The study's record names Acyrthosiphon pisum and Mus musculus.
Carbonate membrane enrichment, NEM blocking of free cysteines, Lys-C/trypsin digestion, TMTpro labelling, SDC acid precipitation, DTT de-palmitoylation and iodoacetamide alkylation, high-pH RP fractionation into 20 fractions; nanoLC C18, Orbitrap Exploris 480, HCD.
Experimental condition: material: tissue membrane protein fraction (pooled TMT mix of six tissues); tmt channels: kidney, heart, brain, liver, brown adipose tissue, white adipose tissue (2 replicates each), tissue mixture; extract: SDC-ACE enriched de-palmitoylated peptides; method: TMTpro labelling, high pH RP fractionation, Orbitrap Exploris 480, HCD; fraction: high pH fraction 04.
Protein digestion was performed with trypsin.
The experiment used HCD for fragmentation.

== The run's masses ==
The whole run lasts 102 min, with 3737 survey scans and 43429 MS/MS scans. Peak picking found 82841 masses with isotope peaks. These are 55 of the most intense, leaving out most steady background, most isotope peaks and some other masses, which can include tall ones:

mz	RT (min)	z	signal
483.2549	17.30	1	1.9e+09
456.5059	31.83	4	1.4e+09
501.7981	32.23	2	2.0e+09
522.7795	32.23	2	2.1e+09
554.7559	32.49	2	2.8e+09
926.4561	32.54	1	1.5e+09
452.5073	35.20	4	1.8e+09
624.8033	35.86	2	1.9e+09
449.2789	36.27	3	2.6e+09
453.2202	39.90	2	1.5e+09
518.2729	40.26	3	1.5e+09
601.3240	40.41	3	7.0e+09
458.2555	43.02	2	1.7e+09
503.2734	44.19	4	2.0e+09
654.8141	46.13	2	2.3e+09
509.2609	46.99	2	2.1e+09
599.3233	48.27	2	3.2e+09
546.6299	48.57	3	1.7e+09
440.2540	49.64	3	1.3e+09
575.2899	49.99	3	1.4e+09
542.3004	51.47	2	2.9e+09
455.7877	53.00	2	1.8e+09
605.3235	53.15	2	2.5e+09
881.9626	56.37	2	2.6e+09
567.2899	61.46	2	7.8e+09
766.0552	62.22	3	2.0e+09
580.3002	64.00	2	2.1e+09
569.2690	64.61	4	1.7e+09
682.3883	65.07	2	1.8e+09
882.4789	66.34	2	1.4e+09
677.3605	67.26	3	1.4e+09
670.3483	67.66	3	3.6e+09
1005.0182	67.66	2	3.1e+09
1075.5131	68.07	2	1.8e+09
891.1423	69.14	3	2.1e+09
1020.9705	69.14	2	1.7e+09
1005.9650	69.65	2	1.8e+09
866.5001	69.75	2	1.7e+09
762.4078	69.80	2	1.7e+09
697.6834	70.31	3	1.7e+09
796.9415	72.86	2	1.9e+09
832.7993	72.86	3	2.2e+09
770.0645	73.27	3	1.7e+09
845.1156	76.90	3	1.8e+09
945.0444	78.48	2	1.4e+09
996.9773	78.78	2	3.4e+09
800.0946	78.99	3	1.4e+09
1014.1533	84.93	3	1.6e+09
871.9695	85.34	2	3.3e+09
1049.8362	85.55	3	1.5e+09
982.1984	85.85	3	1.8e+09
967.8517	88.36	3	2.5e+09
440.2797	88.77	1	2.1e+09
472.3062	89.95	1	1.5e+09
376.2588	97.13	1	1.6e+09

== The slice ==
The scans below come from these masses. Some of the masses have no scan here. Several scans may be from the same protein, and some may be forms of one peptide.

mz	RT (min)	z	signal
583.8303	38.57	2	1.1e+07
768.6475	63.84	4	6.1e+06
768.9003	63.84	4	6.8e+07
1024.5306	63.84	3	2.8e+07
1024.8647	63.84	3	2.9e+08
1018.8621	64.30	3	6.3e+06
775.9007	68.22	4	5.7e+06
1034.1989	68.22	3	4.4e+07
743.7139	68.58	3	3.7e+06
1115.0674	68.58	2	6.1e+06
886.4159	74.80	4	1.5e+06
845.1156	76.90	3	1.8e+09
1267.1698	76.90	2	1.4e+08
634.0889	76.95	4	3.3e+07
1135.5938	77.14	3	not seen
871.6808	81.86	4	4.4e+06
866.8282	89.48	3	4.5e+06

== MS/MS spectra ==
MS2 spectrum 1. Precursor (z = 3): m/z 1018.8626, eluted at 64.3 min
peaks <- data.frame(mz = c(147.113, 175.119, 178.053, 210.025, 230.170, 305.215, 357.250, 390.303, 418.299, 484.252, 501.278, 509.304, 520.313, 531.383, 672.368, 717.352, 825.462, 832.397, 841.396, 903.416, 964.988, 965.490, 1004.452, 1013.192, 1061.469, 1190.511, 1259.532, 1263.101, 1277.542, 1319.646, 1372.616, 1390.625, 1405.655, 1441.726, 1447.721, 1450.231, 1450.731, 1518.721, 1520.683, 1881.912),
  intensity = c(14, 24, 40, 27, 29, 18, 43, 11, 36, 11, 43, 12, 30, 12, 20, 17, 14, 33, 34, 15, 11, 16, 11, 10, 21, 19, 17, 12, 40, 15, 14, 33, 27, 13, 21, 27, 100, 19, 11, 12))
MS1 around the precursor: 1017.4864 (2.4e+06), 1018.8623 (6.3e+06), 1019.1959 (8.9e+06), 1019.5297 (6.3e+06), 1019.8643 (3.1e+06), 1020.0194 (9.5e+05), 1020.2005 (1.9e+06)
Potential peptides: {"[TMTpro]-IISAN[Ammonia-loss]GC[Carbamidomethyl]K[TMTpro]VDNSSLTGESEPQTR": 0.35}
Source protein: Sodium/potassium-transporting ATPase subunit alpha-1 (Atp1a1, Q8VDN2), if the peptide is right
Peak identities: 175.12 is y1, 501.28 is y4, 717.35 is y6, 903.42 is y8, 1405.66 is y13, 1520.68 is y14, 418.30 is b1, 531.38 is b2, 825.46 is b10^2, 484.25 is y4-NH3, 390.30 is a1, 1013.19 is prec-NH3^3, 305.22 is cleaved tag

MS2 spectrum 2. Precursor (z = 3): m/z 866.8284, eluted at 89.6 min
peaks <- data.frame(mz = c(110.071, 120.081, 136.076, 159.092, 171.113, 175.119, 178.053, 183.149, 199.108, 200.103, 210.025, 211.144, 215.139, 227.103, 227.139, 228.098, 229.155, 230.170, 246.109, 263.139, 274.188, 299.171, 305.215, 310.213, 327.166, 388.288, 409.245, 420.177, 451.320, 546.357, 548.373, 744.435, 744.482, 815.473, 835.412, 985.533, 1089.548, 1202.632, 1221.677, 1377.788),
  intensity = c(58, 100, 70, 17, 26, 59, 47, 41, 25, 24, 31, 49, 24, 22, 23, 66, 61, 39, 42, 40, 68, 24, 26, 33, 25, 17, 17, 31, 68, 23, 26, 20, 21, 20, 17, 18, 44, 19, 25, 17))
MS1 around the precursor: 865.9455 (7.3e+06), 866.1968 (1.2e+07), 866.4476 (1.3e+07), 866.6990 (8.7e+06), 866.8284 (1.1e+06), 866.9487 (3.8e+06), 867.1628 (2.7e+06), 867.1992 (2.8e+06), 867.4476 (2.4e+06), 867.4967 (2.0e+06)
Potential peptides: {"[TMTpro]-ESQFLK[TMTpro]EELVVAVEDVR": 0.60, "[TMTpro]-EK[TMTpro]LHLSSPDNFRYLNR isolated at M+1": 0.10}
More than one peptide fits the precursor and some of the fragments.
Source protein: Catenin alpha-1 (Ctnna1, P26231), if the peptide is right
Peak identities, taking the likeliest candidate: 175.12 is y1, 274.19 is y2, 120.08 is immonium F, 305.22 is cleaved tag

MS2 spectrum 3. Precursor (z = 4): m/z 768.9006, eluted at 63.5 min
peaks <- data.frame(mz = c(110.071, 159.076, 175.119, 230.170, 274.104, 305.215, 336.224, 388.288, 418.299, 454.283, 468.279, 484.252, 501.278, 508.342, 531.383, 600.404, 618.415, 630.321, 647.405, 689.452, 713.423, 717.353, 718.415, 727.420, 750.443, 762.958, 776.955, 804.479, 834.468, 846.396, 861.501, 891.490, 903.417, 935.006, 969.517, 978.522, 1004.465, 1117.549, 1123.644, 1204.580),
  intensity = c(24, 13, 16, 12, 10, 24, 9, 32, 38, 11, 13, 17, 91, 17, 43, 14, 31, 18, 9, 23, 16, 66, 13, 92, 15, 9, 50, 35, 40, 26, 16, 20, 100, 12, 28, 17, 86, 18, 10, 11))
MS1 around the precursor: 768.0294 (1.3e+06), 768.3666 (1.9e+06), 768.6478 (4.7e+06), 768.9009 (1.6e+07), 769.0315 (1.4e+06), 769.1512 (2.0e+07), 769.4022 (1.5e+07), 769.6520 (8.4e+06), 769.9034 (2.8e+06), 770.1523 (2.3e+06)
Potential peptides: {"[TMTpro]-IISAN[Deamidated]GC[Carbamidomethyl]K[TMTpro]VDNSSLTGESEPQTR": 0.99}
Source protein: Sodium/potassium-transporting ATPase subunit alpha-1 (Atp1a1, Q8VDN2)
Peak identities: 175.12 is y1, 501.28 is y4, 630.32 is y5, 717.35 is y6, 846.40 is y7, 903.42 is y8, 1004.47 is y9, 1117.55 is y10, 1204.58 is y11, 418.30 is b1, 531.38 is b2, 618.42 is b3, 689.45 is b4, 804.48 is b5, 861.50 is b6, 727.42 is b8^2, 776.96 is b9^2, 834.47 is b10^2, 891.49 is b11^2, 935.01 is b12^2, 978.52 is b13^2, 484.25 is y4-NH3, 600.40 is b3-H2O, 718.42 is b8-H2O^2, 969.52 is b13-H2O^2, 159.08 is int SA, 274.10 is int SAN[Deamidated], 647.41 is int K[TMTpro]VD, 305.22 is cleaved tag

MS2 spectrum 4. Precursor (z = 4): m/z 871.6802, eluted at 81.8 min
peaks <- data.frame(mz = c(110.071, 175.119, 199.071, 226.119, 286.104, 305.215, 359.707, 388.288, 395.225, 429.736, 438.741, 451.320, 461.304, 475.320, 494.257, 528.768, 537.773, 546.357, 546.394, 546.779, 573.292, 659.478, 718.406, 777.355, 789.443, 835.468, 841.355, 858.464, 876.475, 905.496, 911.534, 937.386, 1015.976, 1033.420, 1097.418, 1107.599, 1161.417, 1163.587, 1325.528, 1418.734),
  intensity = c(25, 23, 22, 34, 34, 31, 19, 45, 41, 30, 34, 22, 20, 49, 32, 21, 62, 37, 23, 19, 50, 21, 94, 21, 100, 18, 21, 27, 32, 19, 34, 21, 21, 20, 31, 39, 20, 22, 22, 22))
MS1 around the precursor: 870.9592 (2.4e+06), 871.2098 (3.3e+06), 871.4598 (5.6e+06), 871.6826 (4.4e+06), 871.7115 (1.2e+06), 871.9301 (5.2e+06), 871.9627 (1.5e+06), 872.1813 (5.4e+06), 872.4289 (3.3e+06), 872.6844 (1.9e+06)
Potential peptides: {"[TMTpro]-AVAGDASESALLK[TMTpro]C[Carbamidomethyl]IEVC[Carbamidomethyl]C[Carbamidomethyl]GSVM[Oxidation]EM[Oxidation]R": 0.90}
Source protein: Sodium/potassium-transporting ATPase subunit alpha-1 (Atp1a1, Q8VDN2)
Peak identities: 175.12 is y1, 841.36 is y7, 1161.42 is y9, 475.32 is b2, 546.36 is b3, 718.41 is b5, 789.44 is b6, 876.48 is b7, 1163.59 is b10, 911.53 is b13^2, 777.36 is y7-CH4SO, 937.39 is y8-CH4SO, 1097.42 is y9-CH4SO, 1325.53 is y11-CH4SO, 858.46 is b7-H2O, 659.48 is int LLK[TMTpro], 835.47 is int K[TMTpro]C[Carbamidomethyl]IE, 305.22 is cleaved tag

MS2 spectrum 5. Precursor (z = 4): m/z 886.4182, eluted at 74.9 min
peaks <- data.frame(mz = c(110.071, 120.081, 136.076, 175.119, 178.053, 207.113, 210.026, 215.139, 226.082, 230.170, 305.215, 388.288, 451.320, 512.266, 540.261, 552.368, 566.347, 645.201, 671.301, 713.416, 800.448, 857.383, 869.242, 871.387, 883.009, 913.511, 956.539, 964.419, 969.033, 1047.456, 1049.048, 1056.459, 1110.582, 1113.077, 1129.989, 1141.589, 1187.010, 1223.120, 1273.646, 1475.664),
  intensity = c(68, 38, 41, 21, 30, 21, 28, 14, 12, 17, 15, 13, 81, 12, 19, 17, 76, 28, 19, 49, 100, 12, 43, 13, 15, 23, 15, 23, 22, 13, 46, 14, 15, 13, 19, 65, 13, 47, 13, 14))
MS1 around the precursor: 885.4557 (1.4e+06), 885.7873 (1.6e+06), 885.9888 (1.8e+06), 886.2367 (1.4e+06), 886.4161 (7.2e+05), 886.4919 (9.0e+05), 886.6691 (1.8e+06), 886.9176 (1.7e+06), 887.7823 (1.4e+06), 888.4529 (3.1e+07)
Potential peptides: {"MTVAHMWFDNQIHEADTTENQSGVSFDK[TMTpro]": 0.90}
Source protein: Sodium/potassium-transporting ATPase subunit alpha-1 (Atp1a1, Q8VDN2)
Peak identities: 451.32 is y1, 566.35 is y2, 713.42 is y3, 800.45 is y4, 956.54 is y6, 540.26 is b5, 671.30 is b6, 857.38 is b7, 1056.46 is b18-NH3^2, 512.27 is a5, 110.07 is immonium H, 120.08 is immonium F, 305.22 is cleaved tag

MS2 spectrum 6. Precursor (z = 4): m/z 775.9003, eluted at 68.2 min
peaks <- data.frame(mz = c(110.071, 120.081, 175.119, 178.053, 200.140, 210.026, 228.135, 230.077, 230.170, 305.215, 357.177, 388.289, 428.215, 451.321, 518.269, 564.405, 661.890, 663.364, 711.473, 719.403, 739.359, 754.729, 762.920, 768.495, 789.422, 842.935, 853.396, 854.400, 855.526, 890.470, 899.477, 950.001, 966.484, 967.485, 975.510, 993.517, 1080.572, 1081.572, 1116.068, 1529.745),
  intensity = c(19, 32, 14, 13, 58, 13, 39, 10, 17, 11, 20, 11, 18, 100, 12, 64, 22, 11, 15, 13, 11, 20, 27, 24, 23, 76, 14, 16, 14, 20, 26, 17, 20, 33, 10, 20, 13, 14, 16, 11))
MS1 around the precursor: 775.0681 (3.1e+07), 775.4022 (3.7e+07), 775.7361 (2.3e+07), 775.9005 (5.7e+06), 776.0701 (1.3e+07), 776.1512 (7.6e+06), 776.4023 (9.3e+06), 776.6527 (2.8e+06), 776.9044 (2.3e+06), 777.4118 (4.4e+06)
Potential peptides: {"NLEAVETLGSTSTIC[Carbamidomethyl]SDK[TMTpro]TGTLTQNR": 0.99}
Source protein: Sodium/potassium-transporting ATPase subunit alpha-1 (Atp1a1, Q8VDN2) (or a close relative)
Peak identities: 175.12 is y1, 518.27 is y4, 789.42 is y7, 890.47 is y8, 661.89 is y9^2, 719.40 is y10^2, 762.92 is y11^2, 842.94 is y12^2, 899.48 is y13^2, 950.00 is y14^2, 993.52 is y15^2, 1116.07 is y18^2, 228.14 is b2, 357.18 is b3, 428.22 is b4, 739.36 is b7-H2O, 200.14 is a2, 305.22 is cleaved tag

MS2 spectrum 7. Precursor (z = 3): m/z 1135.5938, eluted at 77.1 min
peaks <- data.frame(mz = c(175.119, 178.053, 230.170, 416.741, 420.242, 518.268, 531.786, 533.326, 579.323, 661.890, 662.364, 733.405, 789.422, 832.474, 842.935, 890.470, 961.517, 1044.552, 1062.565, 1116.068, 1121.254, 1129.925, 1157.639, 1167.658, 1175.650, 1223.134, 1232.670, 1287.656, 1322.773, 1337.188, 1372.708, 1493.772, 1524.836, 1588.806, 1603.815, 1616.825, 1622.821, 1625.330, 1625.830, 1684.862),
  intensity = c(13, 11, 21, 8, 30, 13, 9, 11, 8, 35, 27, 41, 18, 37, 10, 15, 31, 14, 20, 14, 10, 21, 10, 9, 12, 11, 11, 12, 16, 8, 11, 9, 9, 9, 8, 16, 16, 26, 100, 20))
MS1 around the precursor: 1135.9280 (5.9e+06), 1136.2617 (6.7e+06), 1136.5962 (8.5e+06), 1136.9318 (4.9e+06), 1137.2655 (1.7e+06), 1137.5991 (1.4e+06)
Against scan 6, this peptide measures about 304.19 Da heavier. Shared peaks include that scan's y1, y4, y7, y8, y9^2, y12^2 and y18^2.
Potential peptides: {"[TMTpro]-NLEAVETLGSTSTIC[Carbamidomethyl]SDK[TMTpro]TGTLTQNR": 0.90}
Source protein: Sodium/potassium-transporting ATPase subunit alpha-1 (Atp1a1, Q8VDN2) (or a close relative)
Peak identities: 175.12 is y1, 518.27 is y4, 789.42 is y7, 890.47 is y8, 1322.77 is y9, 661.89 is y9^2, 1524.84 is y11, 1684.86 is y12, 842.94 is y12^2, 1116.07 is y18^2, 1223.13 is y20^2, 1287.66 is y21^2, 1372.71 is y23^2, 1493.77 is y25^2, 1337.19 is b20^2, 1044.55 is b7-NH3, 1157.64 is b8-NH3, 1129.93 is prec-NH3^3

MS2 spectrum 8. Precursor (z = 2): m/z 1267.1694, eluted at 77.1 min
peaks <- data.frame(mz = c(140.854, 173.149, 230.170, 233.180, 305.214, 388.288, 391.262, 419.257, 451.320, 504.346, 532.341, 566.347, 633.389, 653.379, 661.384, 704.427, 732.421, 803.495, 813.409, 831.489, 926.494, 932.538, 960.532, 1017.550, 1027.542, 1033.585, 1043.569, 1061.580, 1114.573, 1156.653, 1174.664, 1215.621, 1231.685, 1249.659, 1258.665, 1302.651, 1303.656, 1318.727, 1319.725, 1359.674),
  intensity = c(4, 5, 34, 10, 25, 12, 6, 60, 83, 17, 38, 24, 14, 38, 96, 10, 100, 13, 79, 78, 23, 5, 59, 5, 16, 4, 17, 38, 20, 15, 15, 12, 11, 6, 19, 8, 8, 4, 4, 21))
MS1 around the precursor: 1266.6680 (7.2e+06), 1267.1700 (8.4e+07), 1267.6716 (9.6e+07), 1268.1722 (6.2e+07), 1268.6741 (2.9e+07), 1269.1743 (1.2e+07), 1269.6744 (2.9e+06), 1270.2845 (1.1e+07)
Potential peptides: {"[TMTpro]-NLEAVETLGSTSTIC[Carbamidomethyl]SDK[TMTpro]": 0.99}
Source protein: Sodium/potassium-transporting ATPase subunit alpha-1 (Atp1a1, Q8VDN2) (or a close relative)
Peak identities: 451.32 is y1, 566.35 is y2, 653.38 is y3, 813.41 is y4, 926.49 is y5, 1027.54 is y6, 1114.57 is y7, 1215.62 is y8, 1302.65 is y9, 1359.67 is y10, 419.26 is b1, 532.34 is b2, 661.38 is b3, 732.42 is b4, 831.49 is b5, 960.53 is b6, 1061.58 is b7, 1174.66 is b8, 1231.69 is b9, 1318.73 is b10, 1043.57 is b7-H2O, 1156.65 is b8-H2O, 391.26 is a1, 504.35 is a2, 633.39 is a3, 704.43 is a4, 803.50 is a5, 932.54 is a6, 1033.59 is a7, 1258.67 is prec-NH3^2, 305.21 is cleaved tag, 1303.66 is y9 isotope, 1319.73 is b10 isotope

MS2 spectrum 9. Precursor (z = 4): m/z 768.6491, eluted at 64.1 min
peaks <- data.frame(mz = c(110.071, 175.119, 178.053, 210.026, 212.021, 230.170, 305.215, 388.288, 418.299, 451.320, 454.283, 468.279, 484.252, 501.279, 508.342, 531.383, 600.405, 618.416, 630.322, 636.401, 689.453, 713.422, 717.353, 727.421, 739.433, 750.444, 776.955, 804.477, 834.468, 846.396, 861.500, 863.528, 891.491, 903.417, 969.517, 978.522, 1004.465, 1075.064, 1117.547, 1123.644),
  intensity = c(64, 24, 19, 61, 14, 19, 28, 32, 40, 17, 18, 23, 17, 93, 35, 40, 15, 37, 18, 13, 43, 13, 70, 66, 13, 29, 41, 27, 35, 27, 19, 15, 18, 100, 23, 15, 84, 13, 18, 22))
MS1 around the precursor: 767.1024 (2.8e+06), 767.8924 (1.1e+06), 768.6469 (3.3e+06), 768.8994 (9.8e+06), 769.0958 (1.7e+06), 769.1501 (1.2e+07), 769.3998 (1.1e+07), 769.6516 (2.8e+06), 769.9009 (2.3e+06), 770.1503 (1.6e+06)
Compared with scan 3, this peptide measures about 1.01 Da lighter. Recurring here: that scan's y1, y4, y5, y6, y7, y8, y9 and y10.
Potential peptides: {"[TMTpro]-IISANGC[Carbamidomethyl]K[TMTpro]VDNSSLTGESEPQTR": 0.90}
Source protein: Sodium/potassium-transporting ATPase subunit alpha-1 (Atp1a1, Q8VDN2)
Peak identities: 175.12 is y1, 501.28 is y4, 630.32 is y5, 717.35 is y6, 846.40 is y7, 903.42 is y8, 1004.47 is y9, 1117.55 is y10, 418.30 is b1, 531.38 is b2, 618.42 is b3, 689.45 is b4, 484.25 is y4-NH3, 600.41 is b3-H2O, 969.52 is b13-NH3^2, 305.22 is cleaved tag

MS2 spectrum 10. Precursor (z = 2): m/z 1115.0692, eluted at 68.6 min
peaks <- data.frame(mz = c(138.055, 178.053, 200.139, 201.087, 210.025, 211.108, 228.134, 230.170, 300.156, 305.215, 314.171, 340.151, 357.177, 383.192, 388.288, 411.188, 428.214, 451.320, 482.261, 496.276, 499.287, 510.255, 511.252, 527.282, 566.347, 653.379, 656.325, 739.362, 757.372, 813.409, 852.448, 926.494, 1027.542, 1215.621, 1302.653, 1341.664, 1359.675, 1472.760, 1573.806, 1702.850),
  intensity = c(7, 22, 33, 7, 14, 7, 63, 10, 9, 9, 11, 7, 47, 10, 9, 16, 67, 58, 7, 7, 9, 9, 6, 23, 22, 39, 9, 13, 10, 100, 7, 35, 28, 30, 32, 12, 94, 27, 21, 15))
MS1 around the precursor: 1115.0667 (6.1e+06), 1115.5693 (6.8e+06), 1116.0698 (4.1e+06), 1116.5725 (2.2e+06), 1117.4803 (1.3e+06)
Against scan 8, this peptide measures about 304.20 Da lighter. The peaks in common include scan 8's y2, y3, y4, y5, y6, y8, y9 and y10. Shifted by that mass: that scan's b2 to 228.13, b3 to 357.18, b4 to 428.21, b5 to 527.28, b6 to 656.33.
Potential peptides: {"NLEAVETLGSTSTIC[Carbamidomethyl]SDK[TMTpro]": 0.99}
Source protein: Sodium/potassium-transporting ATPase subunit alpha-1 (Atp1a1, Q8VDN2) (or a close relative)
Peak identities: 451.32 is y1, 566.35 is y2, 653.38 is y3, 813.41 is y4, 926.49 is y5, 1027.54 is y6, 1215.62 is y8, 1302.65 is y9, 1359.68 is y10, 1472.76 is y11, 1573.81 is y12, 1702.85 is y13, 228.13 is b2, 357.18 is b3, 428.21 is b4, 527.28 is b5, 656.33 is b6, 757.37 is b7, 1341.66 is y10-H2O, 211.11 is b2-NH3, 340.15 is b3-NH3, 411.19 is b4-NH3, 510.26 is b5-NH3, 739.36 is b7-H2O, 852.45 is b8-H2O, 200.14 is a2, 499.29 is a5, 201.09 is int EA, 300.16 is int EAV, 314.17 is int LEA, 305.22 is cleaved tag

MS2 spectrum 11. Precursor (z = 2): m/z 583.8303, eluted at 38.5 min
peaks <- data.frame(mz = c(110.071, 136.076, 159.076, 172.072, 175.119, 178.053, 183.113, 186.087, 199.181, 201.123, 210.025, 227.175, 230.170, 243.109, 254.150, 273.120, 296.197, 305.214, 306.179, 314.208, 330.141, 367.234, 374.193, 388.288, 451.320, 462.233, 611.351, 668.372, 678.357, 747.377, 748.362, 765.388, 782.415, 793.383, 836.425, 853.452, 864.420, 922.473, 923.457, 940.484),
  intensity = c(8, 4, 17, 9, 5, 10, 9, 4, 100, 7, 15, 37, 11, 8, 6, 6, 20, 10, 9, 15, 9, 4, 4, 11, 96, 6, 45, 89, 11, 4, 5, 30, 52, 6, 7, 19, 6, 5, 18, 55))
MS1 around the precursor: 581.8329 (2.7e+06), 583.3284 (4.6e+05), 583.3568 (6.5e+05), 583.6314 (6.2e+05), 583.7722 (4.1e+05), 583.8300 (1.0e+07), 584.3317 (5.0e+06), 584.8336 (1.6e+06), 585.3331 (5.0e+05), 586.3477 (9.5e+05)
Potential peptides: {"IISANGC[Carbamidomethyl]K[TMTpro]": 0.99}
Source protein: Sodium/potassium-transporting ATPase subunit alpha-1 (Atp1a1, Q8VDN2)
Peak identities: 451.32 is y1, 611.35 is y2, 668.37 is y3, 782.42 is y4, 853.45 is y5, 940.48 is y6, 227.18 is b2, 314.21 is b3, 765.39 is y4-NH3, 836.43 is y5-NH3, 922.47 is y6-H2O, 923.46 is y6-NH3, 462.23 is y6-NH3^2, 296.20 is b3-H2O, 367.23 is b4-H2O, 199.18 is a2, 159.08 is int SA, 172.07 is int NG, 183.11 is int IS-H2O, 186.09 is int AN, 201.12 is int IS, 243.11 is int ANG, 273.12 is int SAN, 330.14 is int SANG, 305.21 is cleaved tag

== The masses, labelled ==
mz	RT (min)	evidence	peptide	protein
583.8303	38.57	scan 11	IISANGC[Carbamidomethyl]K[TMTpro]	Atp1a1
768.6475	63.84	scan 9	[TMTpro]-IISANGC[Carbamidomethyl]K[TMTpro]VDNSSLTGESEPQTR	Atp1a1
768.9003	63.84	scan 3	[TMTpro]-IISAN[Deamidated]GC[Carbamidomethyl]K[TMTpro]VDNSSLTGESEPQTR	Atp1a1
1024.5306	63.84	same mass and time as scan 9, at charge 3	[TMTpro]-IISANGC[Carbamidomethyl]K[TMTpro]VDNSSLTGESEPQTR	Atp1a1
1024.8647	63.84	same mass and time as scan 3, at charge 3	[TMTpro]-IISAN[Deamidated]GC[Carbamidomethyl]K[TMTpro]VDNSSLTGESEPQTR	Atp1a1
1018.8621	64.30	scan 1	[TMTpro]-IISAN[Ammonia-loss]GC[Carbamidomethyl]K[TMTpro]VDNSSLTGESEPQTR (only a guess)	Atp1a1, if the peptide is right
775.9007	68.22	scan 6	NLEAVETLGSTSTIC[Carbamidomethyl]SDK[TMTpro]TGTLTQNR	Atp1a1 (or a close relative)
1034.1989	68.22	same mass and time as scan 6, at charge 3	NLEAVETLGSTSTIC[Carbamidomethyl]SDK[TMTpro]TGTLTQNR	Atp1a1 (or a close relative)
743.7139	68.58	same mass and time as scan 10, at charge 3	NLEAVETLGSTSTIC[Carbamidomethyl]SDK[TMTpro]	Atp1a1 (or a close relative)
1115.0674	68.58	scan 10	NLEAVETLGSTSTIC[Carbamidomethyl]SDK[TMTpro]	Atp1a1 (or a close relative)
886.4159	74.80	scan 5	MTVAHMWFDNQIHEADTTENQSGVSFDK[TMTpro]	Atp1a1
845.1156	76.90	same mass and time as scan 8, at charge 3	[TMTpro]-NLEAVETLGSTSTIC[Carbamidomethyl]SDK[TMTpro]	Atp1a1 (or a close relative)
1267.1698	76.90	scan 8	[TMTpro]-NLEAVETLGSTSTIC[Carbamidomethyl]SDK[TMTpro]	Atp1a1 (or a close relative)
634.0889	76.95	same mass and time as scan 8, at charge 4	[TMTpro]-NLEAVETLGSTSTIC[Carbamidomethyl]SDK[TMTpro]	Atp1a1 (or a close relative)
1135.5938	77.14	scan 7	[TMTpro]-NLEAVETLGSTSTIC[Carbamidomethyl]SDK[TMTpro]TGTLTQNR	Atp1a1 (or a close relative)
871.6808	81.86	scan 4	[TMTpro]-AVAGDASESALLK[TMTpro]C[Carbamidomethyl]IEVC[Carbamidomethyl]C[Carbamidomethyl]GSVM[Oxidation]EM[Oxidation]R	Atp1a1
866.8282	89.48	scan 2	[TMTpro]-ESQFLK[TMTpro]EELVVAVEDVR (uncertain)	Ctnna1, if the peptide is right

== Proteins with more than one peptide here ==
- Scans 3, 4, 5, 6, 7, 8, 9, 10 and 11: 6 peptides of Sodium/potassium-transporting ATPase subunit alpha-1 (Atp1a1, Q8VDN2). These scans cover residues 205-227, 360-413 and 446-471 of its 1023 residues. 2 of the peptides could also come from a close relative. Scan 1 may belong here too.